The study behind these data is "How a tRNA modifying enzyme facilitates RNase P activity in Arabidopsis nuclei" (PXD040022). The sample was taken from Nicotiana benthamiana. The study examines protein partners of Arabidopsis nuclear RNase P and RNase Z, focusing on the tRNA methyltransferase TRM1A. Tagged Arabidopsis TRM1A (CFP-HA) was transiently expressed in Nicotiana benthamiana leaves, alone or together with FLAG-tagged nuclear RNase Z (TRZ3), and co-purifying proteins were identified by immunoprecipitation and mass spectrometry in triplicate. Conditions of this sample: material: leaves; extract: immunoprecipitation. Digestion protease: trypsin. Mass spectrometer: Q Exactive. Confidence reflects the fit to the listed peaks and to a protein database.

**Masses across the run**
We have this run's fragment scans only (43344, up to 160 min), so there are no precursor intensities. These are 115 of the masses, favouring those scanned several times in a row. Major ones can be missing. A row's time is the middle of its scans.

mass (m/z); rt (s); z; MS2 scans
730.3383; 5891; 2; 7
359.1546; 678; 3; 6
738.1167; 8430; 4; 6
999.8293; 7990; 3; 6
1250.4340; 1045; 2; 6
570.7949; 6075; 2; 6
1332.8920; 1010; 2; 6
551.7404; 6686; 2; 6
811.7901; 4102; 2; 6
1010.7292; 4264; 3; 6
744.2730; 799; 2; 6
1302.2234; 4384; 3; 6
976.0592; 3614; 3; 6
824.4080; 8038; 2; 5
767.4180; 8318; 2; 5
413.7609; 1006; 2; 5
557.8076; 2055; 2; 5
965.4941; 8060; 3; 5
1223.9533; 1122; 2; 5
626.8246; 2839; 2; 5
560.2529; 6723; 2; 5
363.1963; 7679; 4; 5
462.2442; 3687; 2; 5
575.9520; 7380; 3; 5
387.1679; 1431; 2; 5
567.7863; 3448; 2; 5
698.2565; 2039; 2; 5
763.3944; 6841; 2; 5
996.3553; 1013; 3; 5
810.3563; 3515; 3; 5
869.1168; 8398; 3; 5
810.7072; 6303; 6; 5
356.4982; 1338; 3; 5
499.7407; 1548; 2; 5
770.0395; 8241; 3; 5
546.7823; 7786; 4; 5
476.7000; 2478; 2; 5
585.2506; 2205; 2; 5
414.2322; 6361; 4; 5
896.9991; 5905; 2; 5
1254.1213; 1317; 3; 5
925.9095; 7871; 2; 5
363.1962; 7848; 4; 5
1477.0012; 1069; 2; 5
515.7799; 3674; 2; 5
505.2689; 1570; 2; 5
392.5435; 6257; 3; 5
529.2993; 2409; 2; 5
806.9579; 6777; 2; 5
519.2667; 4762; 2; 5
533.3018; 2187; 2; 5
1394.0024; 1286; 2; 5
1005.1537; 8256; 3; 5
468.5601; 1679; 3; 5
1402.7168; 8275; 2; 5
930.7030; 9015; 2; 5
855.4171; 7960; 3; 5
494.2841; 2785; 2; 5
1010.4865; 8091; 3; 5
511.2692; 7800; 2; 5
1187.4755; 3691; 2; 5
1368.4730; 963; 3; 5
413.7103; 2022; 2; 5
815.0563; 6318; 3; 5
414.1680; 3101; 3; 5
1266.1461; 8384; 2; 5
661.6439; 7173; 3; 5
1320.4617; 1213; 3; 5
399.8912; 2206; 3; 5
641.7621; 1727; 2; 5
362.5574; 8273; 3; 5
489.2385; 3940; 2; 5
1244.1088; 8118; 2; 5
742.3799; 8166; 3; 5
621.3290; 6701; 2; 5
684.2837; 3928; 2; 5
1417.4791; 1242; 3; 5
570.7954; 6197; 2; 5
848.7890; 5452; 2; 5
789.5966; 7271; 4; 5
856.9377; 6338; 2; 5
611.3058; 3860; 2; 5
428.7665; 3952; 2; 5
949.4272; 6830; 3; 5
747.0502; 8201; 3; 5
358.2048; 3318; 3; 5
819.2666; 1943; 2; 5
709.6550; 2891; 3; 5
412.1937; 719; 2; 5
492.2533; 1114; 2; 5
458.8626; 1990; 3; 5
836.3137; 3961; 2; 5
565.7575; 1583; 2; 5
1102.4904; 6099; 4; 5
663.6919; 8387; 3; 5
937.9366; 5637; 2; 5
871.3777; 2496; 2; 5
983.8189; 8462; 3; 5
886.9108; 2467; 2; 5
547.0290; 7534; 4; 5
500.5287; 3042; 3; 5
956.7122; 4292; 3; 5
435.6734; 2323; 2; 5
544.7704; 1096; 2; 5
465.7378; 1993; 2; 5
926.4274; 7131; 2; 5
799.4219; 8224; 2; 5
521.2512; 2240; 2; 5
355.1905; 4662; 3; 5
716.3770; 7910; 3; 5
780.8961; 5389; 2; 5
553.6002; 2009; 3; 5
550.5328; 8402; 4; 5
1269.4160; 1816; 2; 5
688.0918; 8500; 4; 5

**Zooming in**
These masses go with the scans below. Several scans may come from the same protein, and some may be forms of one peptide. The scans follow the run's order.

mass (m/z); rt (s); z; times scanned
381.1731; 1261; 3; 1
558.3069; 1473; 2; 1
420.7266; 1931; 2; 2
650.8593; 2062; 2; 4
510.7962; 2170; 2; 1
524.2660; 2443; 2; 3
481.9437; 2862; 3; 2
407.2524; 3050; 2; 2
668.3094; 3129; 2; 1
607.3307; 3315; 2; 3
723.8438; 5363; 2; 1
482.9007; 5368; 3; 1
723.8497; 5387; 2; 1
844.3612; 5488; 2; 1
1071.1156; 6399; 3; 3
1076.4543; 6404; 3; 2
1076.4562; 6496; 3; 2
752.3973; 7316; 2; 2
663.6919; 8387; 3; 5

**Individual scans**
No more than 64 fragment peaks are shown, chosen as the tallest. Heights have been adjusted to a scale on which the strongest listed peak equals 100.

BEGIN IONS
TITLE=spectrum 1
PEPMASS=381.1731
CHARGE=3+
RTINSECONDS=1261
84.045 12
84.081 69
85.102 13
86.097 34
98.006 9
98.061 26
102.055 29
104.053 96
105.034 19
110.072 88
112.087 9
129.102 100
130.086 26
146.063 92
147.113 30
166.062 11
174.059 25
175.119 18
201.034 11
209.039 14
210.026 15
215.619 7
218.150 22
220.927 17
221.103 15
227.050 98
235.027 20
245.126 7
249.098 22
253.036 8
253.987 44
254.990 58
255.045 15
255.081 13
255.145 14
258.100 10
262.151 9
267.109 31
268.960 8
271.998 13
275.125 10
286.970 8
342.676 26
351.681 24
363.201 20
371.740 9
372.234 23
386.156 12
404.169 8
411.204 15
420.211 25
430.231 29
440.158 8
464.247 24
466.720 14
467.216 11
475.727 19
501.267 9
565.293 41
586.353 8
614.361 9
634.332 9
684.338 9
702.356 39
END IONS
Likeliest peptide: [+42.0106]-MEHHTTTSR - 0.99
Ions assigned:
175.119,y1 +R
262.151,y2 +S
363.201,y3 +T
464.247,y4 +T
565.293,y5 +T
702.356,y6 +H
351.681,y6(2+)
420.211,y7(2+) +H
174.059,b1 +[+42.0106]-M
440.158,b3 +EH
245.126,y2-NH3
684.338,y6-H2O
342.676,y6-H2O(2+)
411.204,y7-H2O(2+)
475.727,y8-H2O(2+)
146.063,a1
386.156,int EHH-H2O
404.169,int EHH
84.045,imm E-H2O
102.055,imm E
104.053,imm M
110.072,imm H
112.087,imm R-NH3

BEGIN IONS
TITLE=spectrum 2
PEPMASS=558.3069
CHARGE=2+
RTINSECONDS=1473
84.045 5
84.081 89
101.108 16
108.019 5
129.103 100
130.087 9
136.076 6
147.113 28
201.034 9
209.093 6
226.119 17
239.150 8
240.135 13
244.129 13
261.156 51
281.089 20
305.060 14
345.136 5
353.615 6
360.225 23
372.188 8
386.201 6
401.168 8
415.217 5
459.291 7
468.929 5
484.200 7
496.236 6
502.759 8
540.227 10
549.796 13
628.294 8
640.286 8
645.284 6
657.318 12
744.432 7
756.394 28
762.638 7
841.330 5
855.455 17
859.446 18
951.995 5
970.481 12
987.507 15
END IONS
Likeliest peptide: KQDEGVVVNK - 0.99
Ions assigned:
147.113,y1 +K
261.156,y2 +N
360.225,y3 +V
459.291,y4 +V
744.432,y7 +EGV
859.446,y8 +D
987.507,y9 +Q
372.188,b3 +KQD
657.318,b6 +EGV
756.394,b7 +V
855.455,b8 +V
129.103,y1-H2O
130.087,y1-NH3
244.129,y2-NH3
970.481,y9-NH3
239.150,b2-H2O
240.135,b2-NH3
484.200,b4-NH3
640.286,b6-NH3
101.108,a1
549.796,precursor-NH3(2+)
401.168,int DEGV
84.045,imm E-H2O
84.081,imm K-NH3

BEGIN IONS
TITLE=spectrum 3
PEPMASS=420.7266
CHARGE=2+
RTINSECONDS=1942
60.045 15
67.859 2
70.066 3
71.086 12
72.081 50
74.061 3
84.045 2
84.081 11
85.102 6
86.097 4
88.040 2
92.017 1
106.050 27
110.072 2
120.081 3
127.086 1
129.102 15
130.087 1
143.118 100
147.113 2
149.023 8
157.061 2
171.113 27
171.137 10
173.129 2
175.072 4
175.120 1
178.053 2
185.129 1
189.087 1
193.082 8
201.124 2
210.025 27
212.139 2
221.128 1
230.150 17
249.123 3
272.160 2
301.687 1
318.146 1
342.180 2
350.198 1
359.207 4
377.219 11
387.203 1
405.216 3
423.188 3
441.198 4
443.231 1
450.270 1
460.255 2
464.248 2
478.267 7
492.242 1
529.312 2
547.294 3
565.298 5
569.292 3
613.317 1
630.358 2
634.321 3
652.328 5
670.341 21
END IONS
Likeliest peptide: AVTKFTSS - 0.99
Ions assigned:
106.050,y1 +S
193.082,y2 +S
441.198,y4 +FT
569.292,y5 +K
670.341,y6 +T
171.113,b2 +AV
272.160,b3 +T
88.040,y1-H2O
175.072,y2-H2O
423.188,y4-H2O
652.328,y6-H2O
529.312,b5-H2O
630.358,b6-H2O
143.118,a2
173.129,int VT-CO
189.087,int TS
201.124,int VT
212.139,int TK-H2O
221.128,int FT-CO
230.150,int TK
249.123,int FT
359.207,int TKF-H2O
377.219,int TKF
464.248,int KFTS
478.267,int TKFT
60.045,imm S
72.081,imm V
74.061,imm T
84.081,imm K-NH3
120.081,imm F

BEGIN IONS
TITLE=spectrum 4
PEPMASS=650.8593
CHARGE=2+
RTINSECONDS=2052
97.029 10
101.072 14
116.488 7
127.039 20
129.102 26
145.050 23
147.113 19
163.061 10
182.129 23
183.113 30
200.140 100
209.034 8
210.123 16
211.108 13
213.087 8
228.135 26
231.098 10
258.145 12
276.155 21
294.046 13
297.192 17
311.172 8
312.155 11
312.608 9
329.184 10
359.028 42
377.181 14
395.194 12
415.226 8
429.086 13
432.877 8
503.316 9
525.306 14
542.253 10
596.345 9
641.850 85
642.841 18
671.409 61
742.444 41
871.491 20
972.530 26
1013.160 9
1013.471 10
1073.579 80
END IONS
Likeliest peptide: QVTTEAPAKVEK - 0.99
Ions assigned:
147.113,y1 +K
276.155,y2 +E
503.316,y4 +KV
671.409,y6 +PA
742.444,y7 +A
871.491,y8 +E
972.530,y9 +T
1073.579,y10 +T
228.135,b2 +QV
329.184,b3 +T
129.102,y1-H2O
258.145,y2-H2O
210.123,b2-H2O
211.108,b2-NH3
311.172,b3-H2O
312.155,b3-NH3
542.253,b5-NH3
101.072,a1
200.140,a2
641.850,precursor-H2O(2+)
213.087,int TE-H2O
231.098,int TE
297.192,int PAK
525.306,int PAKVE

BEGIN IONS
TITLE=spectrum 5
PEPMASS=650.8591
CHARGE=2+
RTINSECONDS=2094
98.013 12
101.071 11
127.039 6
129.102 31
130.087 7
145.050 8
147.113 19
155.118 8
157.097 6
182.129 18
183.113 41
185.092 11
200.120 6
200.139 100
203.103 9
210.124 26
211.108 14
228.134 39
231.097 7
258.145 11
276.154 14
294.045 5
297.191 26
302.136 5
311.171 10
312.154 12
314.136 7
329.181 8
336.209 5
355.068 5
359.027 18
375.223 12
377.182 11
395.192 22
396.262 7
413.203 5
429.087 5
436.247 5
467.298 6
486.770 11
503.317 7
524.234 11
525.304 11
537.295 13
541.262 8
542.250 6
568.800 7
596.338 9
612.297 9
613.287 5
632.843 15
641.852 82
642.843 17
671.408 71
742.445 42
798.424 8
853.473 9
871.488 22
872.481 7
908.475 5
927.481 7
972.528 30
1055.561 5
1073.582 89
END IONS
The same precursor as scan 4. Recurring here: scan 4's y1, y2, y4, y6, y7, y8, y9 and y10.
Likeliest peptide: QVTTEAPAKVEK - 0.99
Ions assigned:
147.113,y1 +K
276.154,y2 +E
375.223,y3 +V
503.317,y4 +K
671.408,y6 +PA
336.209,y6(2+)
742.445,y7 +A
871.488,y8 +E
436.247,y8(2+)
972.528,y9 +T
486.770,y9(2+)
1073.582,y10 +T
537.295,y10(2+)
228.134,b2 +QV
329.181,b3 +T
129.102,y1-H2O
130.087,y1-NH3
258.145,y2-H2O
853.473,y8-H2O
210.124,b2-H2O
211.108,b2-NH3
311.171,b3-H2O
312.154,b3-NH3
413.203,b4-NH3
541.262,b5-H2O
542.250,b5-NH3
612.297,b6-H2O
613.287,b6-NH3
908.475,b9-H2O
568.800,b11-H2O(2+)
101.071,a1
200.139,a2
641.852,precursor-H2O(2+)
185.092,int TT-H2O
203.103,int TT
231.097,int TE
297.191,int PAK
302.136,int TEA
396.262,int PAKV
525.304,int PAKVE

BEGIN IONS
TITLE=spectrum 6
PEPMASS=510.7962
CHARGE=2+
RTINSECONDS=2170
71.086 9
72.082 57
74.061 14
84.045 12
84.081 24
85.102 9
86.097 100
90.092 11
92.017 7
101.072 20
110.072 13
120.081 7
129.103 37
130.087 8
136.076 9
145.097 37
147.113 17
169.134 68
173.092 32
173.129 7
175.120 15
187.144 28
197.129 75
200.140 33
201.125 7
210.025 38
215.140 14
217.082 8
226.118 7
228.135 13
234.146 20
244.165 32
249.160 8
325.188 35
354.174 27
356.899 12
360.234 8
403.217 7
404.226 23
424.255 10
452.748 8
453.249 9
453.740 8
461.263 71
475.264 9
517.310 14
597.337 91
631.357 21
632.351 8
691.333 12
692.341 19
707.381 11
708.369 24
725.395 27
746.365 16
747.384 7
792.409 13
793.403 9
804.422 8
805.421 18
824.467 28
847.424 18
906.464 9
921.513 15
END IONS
Likeliest peptide: VPVQPQQPK - 0.99
Ions assigned:
147.113,y1 +K
244.165,y2 +P
597.337,y5 +PQQ
725.395,y6 +Q
824.467,y7 +V
921.513,y8 +P
461.263,y8(2+)
197.129,b2 +VP
424.255,b4 +VQ
129.103,y1-H2O
130.087,y1-NH3
708.369,y6-NH3
404.226,y7-NH3(2+)
452.748,y8-NH3(2+)
631.357,b6-H2O
169.134,a2
200.140,int VQ-CO
226.118,int QP
228.135,int VQ
325.188,int PVQ
453.249,int VQPQ
72.082,imm V
84.045,imm Q-NH3
84.081,imm K-NH3
101.072,imm Q

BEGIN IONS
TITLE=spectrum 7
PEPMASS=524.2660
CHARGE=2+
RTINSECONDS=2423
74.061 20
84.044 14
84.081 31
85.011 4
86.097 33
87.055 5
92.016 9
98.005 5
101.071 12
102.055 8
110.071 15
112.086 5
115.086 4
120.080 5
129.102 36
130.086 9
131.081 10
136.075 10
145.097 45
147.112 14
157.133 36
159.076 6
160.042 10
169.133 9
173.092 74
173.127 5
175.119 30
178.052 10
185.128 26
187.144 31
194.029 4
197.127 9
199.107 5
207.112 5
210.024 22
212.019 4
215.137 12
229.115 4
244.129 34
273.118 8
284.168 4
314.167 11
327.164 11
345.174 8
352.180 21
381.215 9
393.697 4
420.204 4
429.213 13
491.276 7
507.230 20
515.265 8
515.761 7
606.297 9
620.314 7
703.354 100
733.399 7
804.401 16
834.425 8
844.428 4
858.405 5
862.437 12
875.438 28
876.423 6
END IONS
Likeliest peptide: TAATPVSGGMR - 0.99
Ions assigned:
175.119,y1 +R
420.204,y4 +GGM
507.230,y5 +S
606.297,y6 +V
703.354,y7 +P
352.180,y7(2+)
804.401,y8 +T
875.438,y9 +A
173.092,b2 +TA
244.129,b3 +A
345.174,b4 +T
393.697,y8-H2O(2+)
858.405,y9-NH3
429.213,y9-H2O(2+)
327.164,b4-H2O
74.061,a1
145.097,a2
169.133,int PV-CO
197.127,int PV
199.107,int TP
112.086,imm R-NH3

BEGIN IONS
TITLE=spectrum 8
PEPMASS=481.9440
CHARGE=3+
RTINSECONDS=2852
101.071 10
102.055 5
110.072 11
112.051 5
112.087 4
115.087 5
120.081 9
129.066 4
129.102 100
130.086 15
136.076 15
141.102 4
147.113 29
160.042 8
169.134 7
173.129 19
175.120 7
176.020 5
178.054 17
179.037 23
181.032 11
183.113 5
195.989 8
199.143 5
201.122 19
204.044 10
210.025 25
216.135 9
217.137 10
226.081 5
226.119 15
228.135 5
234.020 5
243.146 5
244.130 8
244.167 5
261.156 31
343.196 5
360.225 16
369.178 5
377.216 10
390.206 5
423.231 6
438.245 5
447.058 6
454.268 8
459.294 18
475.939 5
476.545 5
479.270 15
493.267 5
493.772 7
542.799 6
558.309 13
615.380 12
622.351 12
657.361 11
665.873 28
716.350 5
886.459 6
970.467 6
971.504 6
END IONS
Against scan 2, the neutral mass is about 328.21 Da heavier. Shared peaks include that scan's y1, y2, y3 and y4.
Likeliest peptide: ISKKQDEGVVVNK - 0.99
Ions assigned:
147.113,y1 +K
261.156,y2 +N
360.225,y3 +V
459.294,y4 +V
615.380,y6 +GV
558.309,y10(2+)
622.351,y11(2+) +K
665.873,y12(2+) +S
201.122,b2 +IS
886.459,b8
493.267,b9(2+) +V
542.799,b10(2+) +V
129.102,y1-H2O
130.086,y1-NH3
243.146,y2-H2O
244.130,y2-NH3
343.196,y3-NH3
970.467,y9-NH3
657.361,y12-NH3(2+)
183.113,b2-H2O
173.129,a2
475.939,precursor-H2O(3+)
101.071,imm Q
102.055,imm E

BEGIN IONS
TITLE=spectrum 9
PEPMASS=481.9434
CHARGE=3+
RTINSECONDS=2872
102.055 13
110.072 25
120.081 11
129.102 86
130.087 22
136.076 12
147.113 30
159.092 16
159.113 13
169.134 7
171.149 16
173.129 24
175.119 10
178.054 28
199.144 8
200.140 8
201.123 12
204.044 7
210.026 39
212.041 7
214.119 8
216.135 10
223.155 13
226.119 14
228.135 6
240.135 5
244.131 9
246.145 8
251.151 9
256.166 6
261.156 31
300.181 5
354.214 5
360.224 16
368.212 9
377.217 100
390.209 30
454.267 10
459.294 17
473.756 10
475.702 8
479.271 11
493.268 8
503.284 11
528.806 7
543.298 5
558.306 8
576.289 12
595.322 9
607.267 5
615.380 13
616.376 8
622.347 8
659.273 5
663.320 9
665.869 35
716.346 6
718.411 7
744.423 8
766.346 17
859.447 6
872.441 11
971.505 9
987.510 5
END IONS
Same precursor as scan 8 and at about the same time. The peaks in common include that scan's y1, y2, y3, y4, y6, y10(2+), y11(2+) and y12(2+).
Likeliest peptide: ISKKQDEGVVVNK - 0.99
Ions assigned:
147.113,y1 +K
261.156,y2 +N
360.224,y3 +V
459.294,y4 +V
615.380,y6 +GV
744.423,y7 +E
859.447,y8 +D
987.510,y9 +Q
558.306,y10(2+) +K
622.347,y11(2+) +K
665.869,y12(2+) +S
201.123,b2 +IS
493.268,b9(2+)
129.102,y1-H2O
130.087,y1-NH3
244.131,y2-NH3
173.129,a2
256.166,int GVV
102.055,imm E

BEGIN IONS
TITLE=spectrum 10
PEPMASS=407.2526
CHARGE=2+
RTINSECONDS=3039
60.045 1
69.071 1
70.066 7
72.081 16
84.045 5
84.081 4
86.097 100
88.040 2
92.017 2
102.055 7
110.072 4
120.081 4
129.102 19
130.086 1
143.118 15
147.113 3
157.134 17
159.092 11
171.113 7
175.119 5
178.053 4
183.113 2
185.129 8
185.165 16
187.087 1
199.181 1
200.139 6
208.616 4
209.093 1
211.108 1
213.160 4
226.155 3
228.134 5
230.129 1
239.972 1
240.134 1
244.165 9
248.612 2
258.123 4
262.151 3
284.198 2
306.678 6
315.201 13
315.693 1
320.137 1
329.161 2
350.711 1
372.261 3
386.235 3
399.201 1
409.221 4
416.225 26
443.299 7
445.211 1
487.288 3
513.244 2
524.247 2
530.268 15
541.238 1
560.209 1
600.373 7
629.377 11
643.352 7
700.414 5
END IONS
Likeliest peptide: LAWAKPK - 0.99
Ions assigned:
147.113,y1 +K
244.165,y2 +P
372.261,y3 +K
443.299,y4 +A
629.377,y5 +W
700.414,y6 +A
350.711,y6(2+)
185.129,b2 +LA
129.102,y1-H2O
130.086,y1-NH3
226.155,y2-H2O
306.678,y5-NH3(2+)
157.134,a2
200.139,int AK
230.129,int AW-CO
258.123,int AW
329.161,int AWA
70.066,imm P
84.081,imm K-NH3
86.097,imm L/I
159.092,imm W
Likely co-fragmented peptide: GLINPSGR (2+, m/z 407.23): b2 171.113, y1 175.119, b3 284.198, y4 416.225, y5 530.268, y6 643.352

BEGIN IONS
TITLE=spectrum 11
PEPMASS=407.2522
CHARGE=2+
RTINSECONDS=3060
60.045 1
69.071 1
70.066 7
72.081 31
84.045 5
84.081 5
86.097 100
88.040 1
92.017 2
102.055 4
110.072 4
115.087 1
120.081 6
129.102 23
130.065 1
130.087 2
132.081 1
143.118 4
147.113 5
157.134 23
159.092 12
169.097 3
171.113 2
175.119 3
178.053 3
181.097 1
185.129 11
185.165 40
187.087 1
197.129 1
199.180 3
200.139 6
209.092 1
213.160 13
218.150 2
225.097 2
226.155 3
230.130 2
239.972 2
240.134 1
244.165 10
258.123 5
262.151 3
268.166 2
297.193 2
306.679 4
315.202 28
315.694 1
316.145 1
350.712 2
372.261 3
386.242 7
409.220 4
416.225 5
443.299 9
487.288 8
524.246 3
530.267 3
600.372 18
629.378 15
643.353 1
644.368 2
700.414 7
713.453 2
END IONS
Same precursor as scan 10 and at about the same time. Shared peaks include scan 10's b2, y1, y2, y3, y4, y5, y6 and y6(2+).
Likeliest peptide: LAWAKPK - 0.99
Ions assigned:
147.113,y1 +K
244.165,y2 +P
372.261,y3 +K
443.299,y4 +A
629.378,y5 +W
700.414,y6 +A
350.712,y6(2+)
185.129,b2 +LA
129.102,y1-H2O
130.087,y1-NH3
226.155,y2-H2O
306.679,y5-NH3(2+)
157.134,a2
200.139,int AK
230.130,int AW-CO
258.123,int AW
297.193,int AKP
70.066,imm P
84.081,imm K-NH3
86.097,imm L/I
159.092,imm W

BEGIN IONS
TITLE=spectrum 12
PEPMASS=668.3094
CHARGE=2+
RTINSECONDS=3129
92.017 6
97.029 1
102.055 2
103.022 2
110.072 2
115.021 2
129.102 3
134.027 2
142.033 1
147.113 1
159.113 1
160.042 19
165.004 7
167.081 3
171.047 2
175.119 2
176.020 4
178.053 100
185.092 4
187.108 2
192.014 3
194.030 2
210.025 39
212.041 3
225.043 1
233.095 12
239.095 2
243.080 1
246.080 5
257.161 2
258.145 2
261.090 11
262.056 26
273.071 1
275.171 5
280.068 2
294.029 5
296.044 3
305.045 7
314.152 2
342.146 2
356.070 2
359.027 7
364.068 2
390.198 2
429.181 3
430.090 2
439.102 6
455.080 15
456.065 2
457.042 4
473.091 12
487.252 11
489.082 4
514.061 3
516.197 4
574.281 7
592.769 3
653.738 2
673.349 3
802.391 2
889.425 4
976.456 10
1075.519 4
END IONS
Likeliest peptide: unidentified

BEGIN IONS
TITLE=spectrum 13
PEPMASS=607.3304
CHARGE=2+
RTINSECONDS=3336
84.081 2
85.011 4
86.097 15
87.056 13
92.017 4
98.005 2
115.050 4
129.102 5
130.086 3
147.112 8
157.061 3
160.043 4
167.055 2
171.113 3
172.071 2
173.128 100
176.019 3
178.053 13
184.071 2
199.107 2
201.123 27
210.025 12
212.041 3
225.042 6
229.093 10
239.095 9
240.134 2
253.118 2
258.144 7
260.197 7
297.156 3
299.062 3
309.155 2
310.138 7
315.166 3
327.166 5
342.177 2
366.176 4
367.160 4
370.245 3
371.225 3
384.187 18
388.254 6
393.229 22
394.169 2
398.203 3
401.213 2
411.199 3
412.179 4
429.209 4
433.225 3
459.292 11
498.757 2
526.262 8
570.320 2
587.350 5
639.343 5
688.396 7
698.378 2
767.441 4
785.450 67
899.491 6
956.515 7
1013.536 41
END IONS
Likeliest peptide: SLGGNPTQAQLK - 0.99
Ions assigned:
147.112,y1 +K
260.197,y2 +L
388.254,y3 +Q
459.292,y4 +A
587.350,y5 +Q
688.396,y6 +T
785.450,y7 +P
393.229,y7(2+)
899.491,y8 +N
956.515,y9 +G
1013.536,y10 +G
201.123,b2 +SL
258.144,b3 +G
315.166,b4 +G
429.209,b5 +N
526.262,b6 +P
129.102,y1-H2O
130.086,y1-NH3
370.245,y3-H2O
371.225,y3-NH3
570.320,y5-NH3
767.441,y7-H2O
498.757,y10-NH3(2+)
240.134,b3-H2O
297.156,b4-H2O
411.199,b5-H2O
412.179,b5-NH3
173.128,a2
401.213,a5
115.050,int GG
171.113,int LG
172.071,int GN
199.107,int PT
229.093,int GGN
309.155,int PTQ-H2O
327.166,int PTQ
342.177,int LGGN
398.203,int PTQA
639.343,int PTQAQL
84.081,imm K-NH3
86.097,imm L/I
87.056,imm N

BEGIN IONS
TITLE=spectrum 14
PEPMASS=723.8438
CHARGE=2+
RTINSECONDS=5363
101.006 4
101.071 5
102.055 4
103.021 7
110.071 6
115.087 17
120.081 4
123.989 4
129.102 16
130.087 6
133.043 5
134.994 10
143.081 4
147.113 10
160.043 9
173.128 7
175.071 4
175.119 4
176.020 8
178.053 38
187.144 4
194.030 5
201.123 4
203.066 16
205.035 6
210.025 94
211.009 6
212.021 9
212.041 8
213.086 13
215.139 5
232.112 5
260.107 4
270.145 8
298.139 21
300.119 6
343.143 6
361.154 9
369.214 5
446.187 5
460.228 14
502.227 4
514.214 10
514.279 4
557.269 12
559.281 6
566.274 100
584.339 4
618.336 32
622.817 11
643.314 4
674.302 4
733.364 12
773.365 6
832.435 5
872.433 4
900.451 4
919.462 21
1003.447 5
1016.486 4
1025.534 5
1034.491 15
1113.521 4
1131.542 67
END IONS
Likeliest peptide: DSLPDSVDWREK - 0.99
Ions assigned:
147.113,y1 +K
618.336,y4 +WRE
733.364,y5 +D
832.435,y6 +V
919.462,y7 +S
1034.491,y8 +D
1131.542,y9 +P
566.274,y9(2+)
622.817,y10(2+) +L
203.066,b2 +DS
129.102,y1-H2O
130.087,y1-NH3
1016.486,y8-H2O
557.269,y9-H2O(2+)
298.139,b3-H2O
175.071,a2
173.128,int SL-CO
201.123,int SL
213.086,int PD
300.119,int PDS
514.214,int PDSVD
102.055,imm E

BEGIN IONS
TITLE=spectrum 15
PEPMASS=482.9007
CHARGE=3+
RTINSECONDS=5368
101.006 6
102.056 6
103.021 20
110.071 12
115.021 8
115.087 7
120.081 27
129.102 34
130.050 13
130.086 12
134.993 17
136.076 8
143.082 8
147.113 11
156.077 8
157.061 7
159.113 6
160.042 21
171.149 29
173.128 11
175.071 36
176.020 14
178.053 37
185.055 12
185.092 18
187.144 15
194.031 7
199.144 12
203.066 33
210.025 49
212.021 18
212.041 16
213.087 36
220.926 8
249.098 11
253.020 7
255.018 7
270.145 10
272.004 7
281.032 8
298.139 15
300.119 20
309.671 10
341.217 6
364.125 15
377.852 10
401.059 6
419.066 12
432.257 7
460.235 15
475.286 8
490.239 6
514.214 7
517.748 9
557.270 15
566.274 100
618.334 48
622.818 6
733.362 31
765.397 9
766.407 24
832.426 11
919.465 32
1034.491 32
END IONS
The same neutral mass as scan 14, at another charge and at about the same time. Shared peaks include that scan's y1, y4, y5, y6, y7, y8, y9(2+) and y10(2+).
Likeliest peptide: DSLPDSVDWREK - 0.99
Ions assigned:
147.113,y1 +K
432.257,y3 +RE
618.334,y4 +W
309.671,y4(2+)
733.362,y5 +D
832.426,y6 +V
919.465,y7 +S
460.235,y7(2+)
1034.491,y8 +D
517.748,y8(2+)
566.274,y9(2+) +P
377.852,y9(3+)
622.818,y10(2+) +L
203.066,b2 +DS
129.102,y1-H2O
130.086,y1-NH3
557.270,y9-H2O(2+)
185.055,b2-H2O
298.139,b3-H2O
175.071,a2
185.092,int PD-CO
213.087,int PD
300.119,int PDS
514.214,int PDSVD
102.056,imm E

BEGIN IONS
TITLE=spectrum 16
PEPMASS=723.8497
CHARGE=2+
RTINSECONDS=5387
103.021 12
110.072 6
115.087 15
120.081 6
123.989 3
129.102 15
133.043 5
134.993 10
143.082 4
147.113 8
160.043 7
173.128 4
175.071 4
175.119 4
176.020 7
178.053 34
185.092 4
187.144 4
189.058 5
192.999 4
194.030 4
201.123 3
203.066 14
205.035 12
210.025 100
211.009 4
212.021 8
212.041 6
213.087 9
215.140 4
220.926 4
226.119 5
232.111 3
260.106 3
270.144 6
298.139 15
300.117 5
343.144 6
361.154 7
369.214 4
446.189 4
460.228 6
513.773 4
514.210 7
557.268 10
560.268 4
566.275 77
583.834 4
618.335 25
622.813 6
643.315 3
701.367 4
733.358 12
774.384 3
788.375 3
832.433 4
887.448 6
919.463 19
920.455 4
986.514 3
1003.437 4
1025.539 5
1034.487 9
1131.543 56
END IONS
The same neutral mass as scan 15, at another charge and at about the same time. The peaks in common include scan 15's y1, y4, y5, y6, y7, y8, y9(2+) and y10(2+).
Likeliest peptide: DSLPDSVDWREK - 0.99
Ions assigned:
147.113,y1 +K
618.335,y4 +WRE
733.358,y5 +D
832.433,y6 +V
919.463,y7 +S
1034.487,y8 +D
1131.543,y9 +P
566.275,y9(2+)
622.813,y10(2+) +L
203.066,b2 +DS
129.102,y1-H2O
557.268,y9-H2O(2+)
298.139,b3-H2O
175.071,a2
300.117,int PDS
514.210,int PDSVD

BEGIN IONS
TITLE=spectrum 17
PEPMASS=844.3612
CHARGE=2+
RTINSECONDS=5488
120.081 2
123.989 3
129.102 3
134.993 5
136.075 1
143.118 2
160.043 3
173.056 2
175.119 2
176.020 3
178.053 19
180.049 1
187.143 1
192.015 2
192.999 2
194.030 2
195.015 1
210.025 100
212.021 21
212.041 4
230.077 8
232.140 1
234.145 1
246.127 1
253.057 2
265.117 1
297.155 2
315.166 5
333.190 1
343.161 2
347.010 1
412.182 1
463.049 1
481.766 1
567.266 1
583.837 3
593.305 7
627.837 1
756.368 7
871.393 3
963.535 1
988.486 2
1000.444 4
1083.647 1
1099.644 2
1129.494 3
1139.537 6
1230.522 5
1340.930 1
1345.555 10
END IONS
Likeliest peptide: N[+0.9840]GGIDTEEDYPYTGR - 0.98
Ions assigned:
175.119,y1 +R
232.140,y2 +G
333.190,y3 +T
593.305,y5 +PY
756.368,y6 +Y
871.393,y7 +D
1000.444,y8 +E
1129.494,y9 +E
1230.522,y10 +T
1345.555,y11 +D
173.056,b2 +N[+0.9840]G
230.077,b3 +G
343.161,b4 +I
315.166,a4
136.075,imm Y

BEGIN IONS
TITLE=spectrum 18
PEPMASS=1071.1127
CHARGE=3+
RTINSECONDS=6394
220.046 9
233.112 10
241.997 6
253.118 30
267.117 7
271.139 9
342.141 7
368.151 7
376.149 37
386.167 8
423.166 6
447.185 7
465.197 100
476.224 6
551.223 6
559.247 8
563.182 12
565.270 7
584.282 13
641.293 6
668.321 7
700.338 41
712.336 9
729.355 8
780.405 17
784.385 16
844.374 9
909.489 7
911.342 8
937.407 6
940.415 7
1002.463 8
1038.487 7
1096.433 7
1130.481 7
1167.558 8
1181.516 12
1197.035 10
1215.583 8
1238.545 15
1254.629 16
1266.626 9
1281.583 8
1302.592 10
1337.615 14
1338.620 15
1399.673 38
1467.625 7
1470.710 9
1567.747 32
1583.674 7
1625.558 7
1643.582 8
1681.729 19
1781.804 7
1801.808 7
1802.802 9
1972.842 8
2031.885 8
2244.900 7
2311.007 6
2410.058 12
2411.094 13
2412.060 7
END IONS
Likeliest peptide: MYQGAGGDMGGAMDDDAPAPSGGSGAGPKIEEVD picked at isotope +1 - 0.90
Ions assigned:
233.112,y2 +VD
1215.583,y13
1302.592,y14 +S
1399.673,y15 +P
700.338,y15(2+)
1470.710,y16 +A
1567.747,y17 +P
784.385,y17(2+)
423.166,b3 +MYQ
551.223,b5 +GA
911.342,b9
1096.433,b12 +GGA
1643.582,b17
1625.558,b17-H2O
267.117,a2
386.167,int PSGGS

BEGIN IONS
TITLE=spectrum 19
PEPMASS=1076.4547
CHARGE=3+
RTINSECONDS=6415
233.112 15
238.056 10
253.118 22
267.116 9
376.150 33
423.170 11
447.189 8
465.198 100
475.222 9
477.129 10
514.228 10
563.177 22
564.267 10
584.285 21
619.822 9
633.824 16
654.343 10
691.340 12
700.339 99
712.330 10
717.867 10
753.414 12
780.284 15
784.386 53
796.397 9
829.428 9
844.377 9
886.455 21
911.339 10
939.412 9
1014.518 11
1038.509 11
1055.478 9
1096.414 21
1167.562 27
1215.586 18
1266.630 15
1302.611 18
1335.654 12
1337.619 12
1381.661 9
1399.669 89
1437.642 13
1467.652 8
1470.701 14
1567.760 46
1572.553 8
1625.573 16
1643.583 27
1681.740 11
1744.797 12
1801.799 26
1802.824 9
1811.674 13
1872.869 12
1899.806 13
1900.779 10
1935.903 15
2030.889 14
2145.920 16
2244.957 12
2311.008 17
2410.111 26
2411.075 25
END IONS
Likeliest peptide: MYQGAGGDMGGAM[+15.9949]DDDAPAPSGGSGAGPKIEEVD picked at isotope +1 - 0.90
Ions assigned:
233.112,y2 +VD
829.428,y7
886.455,y8 +G
1014.518,y10 +GA
1215.586,y13 +GGS
1302.611,y14 +S
1399.669,y15 +P
700.339,y15(2+)
1470.701,y16 +A
1567.760,y17 +P
784.386,y17(2+)
423.170,b3 +MYQ
780.284,b8
911.339,b9 +M
1096.414,b12 +GGA
1381.661,y15-H2O
691.340,y15-H2O(2+)
267.116,a2

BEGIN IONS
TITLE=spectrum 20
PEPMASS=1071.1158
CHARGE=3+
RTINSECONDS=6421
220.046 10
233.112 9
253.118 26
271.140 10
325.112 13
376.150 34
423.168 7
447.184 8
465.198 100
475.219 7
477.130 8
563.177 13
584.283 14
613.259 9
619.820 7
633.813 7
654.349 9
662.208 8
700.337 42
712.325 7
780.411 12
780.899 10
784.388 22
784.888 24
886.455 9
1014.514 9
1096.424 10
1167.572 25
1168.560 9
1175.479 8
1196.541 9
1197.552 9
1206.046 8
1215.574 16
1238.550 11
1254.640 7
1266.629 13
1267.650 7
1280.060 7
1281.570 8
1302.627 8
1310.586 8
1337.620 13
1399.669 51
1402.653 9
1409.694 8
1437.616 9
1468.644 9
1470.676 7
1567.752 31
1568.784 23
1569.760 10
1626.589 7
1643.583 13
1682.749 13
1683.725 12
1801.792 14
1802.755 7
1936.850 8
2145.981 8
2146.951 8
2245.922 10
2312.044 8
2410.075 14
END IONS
Likeliest peptide: MYQGAGGDMGGAMDDDAPAPSGGSGAGPKIEEVD picked at isotope +1 - 0.90
Ions assigned:
233.112,y2 +VD
886.455,y8
1014.514,y10 +GA
1215.574,y13 +GGS
1302.627,y14 +S
1399.669,y15 +P
700.337,y15(2+)
1567.752,y17 +PA
784.388,y17(2+)
423.168,b3 +MYQ
1096.424,b12
1643.583,b17
1197.552,y13-H2O
477.130,int MDDD
784.888,y17(2+)+i

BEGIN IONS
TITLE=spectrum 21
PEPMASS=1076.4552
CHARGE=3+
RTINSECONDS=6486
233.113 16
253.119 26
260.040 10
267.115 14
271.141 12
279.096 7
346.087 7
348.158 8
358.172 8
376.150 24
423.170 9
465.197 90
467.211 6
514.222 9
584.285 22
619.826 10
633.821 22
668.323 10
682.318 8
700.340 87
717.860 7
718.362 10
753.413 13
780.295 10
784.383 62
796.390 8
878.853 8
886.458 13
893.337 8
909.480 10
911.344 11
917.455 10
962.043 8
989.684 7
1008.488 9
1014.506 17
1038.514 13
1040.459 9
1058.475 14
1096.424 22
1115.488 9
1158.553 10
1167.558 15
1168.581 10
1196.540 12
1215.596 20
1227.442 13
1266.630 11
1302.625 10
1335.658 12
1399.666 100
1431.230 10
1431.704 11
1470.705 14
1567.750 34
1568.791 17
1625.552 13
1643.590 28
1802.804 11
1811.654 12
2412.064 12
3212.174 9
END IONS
Likeliest peptide: MYQGAGGDMGGAM[+15.9949]DDDAPAPSGGSGAGPKIEEVD picked at isotope +1 - 0.90
Ions assigned:
233.113,y2 +VD
886.458,y8
1014.506,y10 +GA
1158.553,y12 +GS
1215.596,y13 +G
1302.625,y14 +S
1399.666,y15 +P
700.340,y15(2+)
1470.705,y16 +A
1567.750,y17 +P
784.383,y17(2+)
423.170,b3 +MYQ
780.295,b8
911.344,b9 +M
1096.424,b12 +GGA
358.172,y6-NH3(2+)
893.337,b9-H2O
267.115,a2
346.087,int DDD

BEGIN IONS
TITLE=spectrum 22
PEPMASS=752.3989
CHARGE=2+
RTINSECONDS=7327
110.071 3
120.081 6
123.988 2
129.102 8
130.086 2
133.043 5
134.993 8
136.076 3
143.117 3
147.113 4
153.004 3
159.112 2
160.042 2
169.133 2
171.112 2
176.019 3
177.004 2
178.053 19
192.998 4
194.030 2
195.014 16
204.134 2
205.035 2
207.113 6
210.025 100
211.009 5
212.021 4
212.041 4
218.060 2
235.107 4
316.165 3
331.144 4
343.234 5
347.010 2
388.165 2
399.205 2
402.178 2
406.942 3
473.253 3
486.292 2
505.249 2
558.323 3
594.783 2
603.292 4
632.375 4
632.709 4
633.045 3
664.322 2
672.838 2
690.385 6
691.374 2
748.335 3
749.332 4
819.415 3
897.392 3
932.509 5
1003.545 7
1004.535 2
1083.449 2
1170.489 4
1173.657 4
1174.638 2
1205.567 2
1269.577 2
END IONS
Likeliest peptide: GLC[+57.0215]GLAIEPSYPVK - 0.90
Ions assigned:
147.113,y1 +K
343.234,y3 +PV
690.385,y6 +PSY
932.509,y8 +IE
1003.545,y9 +A
1173.657,y11 +GL
171.112,b2 +GL
331.144,b3 +C[+57.0215]
388.165,b4 +G
129.102,y1-H2O
130.086,y1-NH3
143.117,a2
133.043,imm C(cam)
136.076,imm Y

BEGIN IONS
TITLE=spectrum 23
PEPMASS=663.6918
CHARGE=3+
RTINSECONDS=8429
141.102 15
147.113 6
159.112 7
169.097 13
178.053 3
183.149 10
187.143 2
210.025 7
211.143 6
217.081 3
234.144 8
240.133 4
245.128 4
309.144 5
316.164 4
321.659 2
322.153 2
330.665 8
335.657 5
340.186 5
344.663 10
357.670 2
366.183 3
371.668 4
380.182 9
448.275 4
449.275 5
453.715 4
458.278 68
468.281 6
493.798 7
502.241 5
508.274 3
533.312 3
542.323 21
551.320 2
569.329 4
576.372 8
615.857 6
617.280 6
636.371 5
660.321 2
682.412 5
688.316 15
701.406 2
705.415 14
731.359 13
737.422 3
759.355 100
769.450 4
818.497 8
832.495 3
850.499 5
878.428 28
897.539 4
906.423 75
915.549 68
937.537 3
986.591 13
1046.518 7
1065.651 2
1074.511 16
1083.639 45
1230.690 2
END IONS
Likeliest peptide: C[+57.0215]RVNSAAFPAPIEKTISK - 0.99
Ions assigned:
147.113,y1 +K
234.144,y2 +S
448.275,y4 +TI
576.372,y5 +K
705.415,y6 +E
818.497,y7 +I
915.549,y8 +P
458.278,y8(2+)
986.591,y9 +A
493.798,y9(2+)
1083.639,y10 +P
542.323,y10(2+)
615.857,y11(2+) +F
617.280,b5
309.144,b5(2+)
688.316,b6 +A
344.663,b6(2+)
759.355,b7 +A
380.182,b7(2+)
906.423,b8 +F
453.715,b8(2+)
502.241,b9(2+) +P
1074.511,b10 +A
897.539,y8-H2O
449.275,y8-H2O(2+)
335.657,b6-H2O(2+)
371.668,b7-NH3(2+)
660.321,a6
731.359,a7
878.428,a8
1046.518,a10
141.102,int PA-CO
169.097,int PA
183.149,int PI-CO
211.143,int PI
245.128,int FP
316.164,int AFP
340.186,int PIE
468.281,int PIEK
508.274,int PAPIE
569.329,int PIEKT
636.371,int PAPIEK
682.412,int PIEKTI

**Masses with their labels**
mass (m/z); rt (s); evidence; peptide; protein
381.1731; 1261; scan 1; [+42.0106]-MEHHTTTSR; Uncharacterized protein LOC104218649 (A0A1U7VRC5)
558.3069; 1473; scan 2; KQDEGVVVNK; Ferredoxin--NADP reductase, chloroplastic (A0A1U7XQ91)
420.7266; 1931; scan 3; AVTKFTSS; -
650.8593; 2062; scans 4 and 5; QVTTEAPAKVEK; Ferredoxin--NADP reductase, chloroplastic (A0A1U7XQ91)
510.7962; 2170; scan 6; VPVQPQQPK; Uncharacterized protein LOC104218649 (A0A1U7VRC5)
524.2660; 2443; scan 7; TAATPVSGGMR; Uncharacterized protein LOC104218649 (A0A1U7VRC5)
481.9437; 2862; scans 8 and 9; ISKKQDEGVVVNK; Ferredoxin--NADP reductase, chloroplastic (A0A1U7XQ91)
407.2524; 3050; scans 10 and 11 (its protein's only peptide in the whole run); LAWAKPK; 28 kDa ribonucleoprotein, chloroplastic (A0A1U7W8P9) (rests on one peptide)
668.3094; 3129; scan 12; unlabelled; -
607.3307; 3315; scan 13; SLGGNPTQAQLK; -
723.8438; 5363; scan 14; DSLPDSVDWREK; Actinidain (A0A1U7W549)
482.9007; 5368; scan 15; DSLPDSVDWREK; Actinidain (A0A1U7W549)
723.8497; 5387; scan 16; DSLPDSVDWREK; Actinidain (A0A1U7W549)
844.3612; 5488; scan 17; N[+0.9840]GGIDTEEDYPYTGR; Actinidain (A0A1U7W549)
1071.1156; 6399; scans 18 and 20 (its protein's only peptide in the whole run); MYQGAGGDMGGAMDDDAPAPSGGSGAGPKIEEVD picked at isotope +1; Heat shock cognate 70 kDa protein 2-like (A0A1U7XDX7) (rests on one peptide)
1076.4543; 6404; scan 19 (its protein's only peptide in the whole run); MYQGAGGDMGGAM[+15.9949]DDDAPAPSGGSGAGPKIEEVD picked at isotope +1; Heat shock cognate 70 kDa protein 2-like (A0A1U7XDX7) (rests on one peptide)
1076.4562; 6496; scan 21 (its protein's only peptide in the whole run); MYQGAGGDMGGAM[+15.9949]DDDAPAPSGGSGAGPKIEEVD picked at isotope +1; Heat shock cognate 70 kDa protein 2-like (A0A1U7XDX7) (rests on one peptide)
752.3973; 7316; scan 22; GLC[+57.0215]GLAIEPSYPVK; Actinidain (A0A1U7W549)
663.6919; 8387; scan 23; C[+57.0215]RVNSAAFPAPIEKTISK; -

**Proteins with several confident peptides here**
- Scans 1, 6 and 7: 3 peptides of Uncharacterized protein LOC104218649 (LOC104218649, A0A1U7VRC5, Nicotiana sylvestris). These scans cover residues 1-9 and 197-216 of its 379 residues.
- Scans 2, 4, 5, 8 and 9: 3 peptides of Ferredoxin--NADP reductase, chloroplastic (LOC104241035, A0A1U7XQ91, Nicotiana sylvestris). These scans cover residues 55-79 of its 362 residues.
- Scans 14, 15, 16, 17 and 22: 3 peptides of Actinidain (LOC104220565, A0A1U7W549, Nicotiana sylvestris). These scans cover residues 140-151, 220-234 and 345-358 of its 470 residues.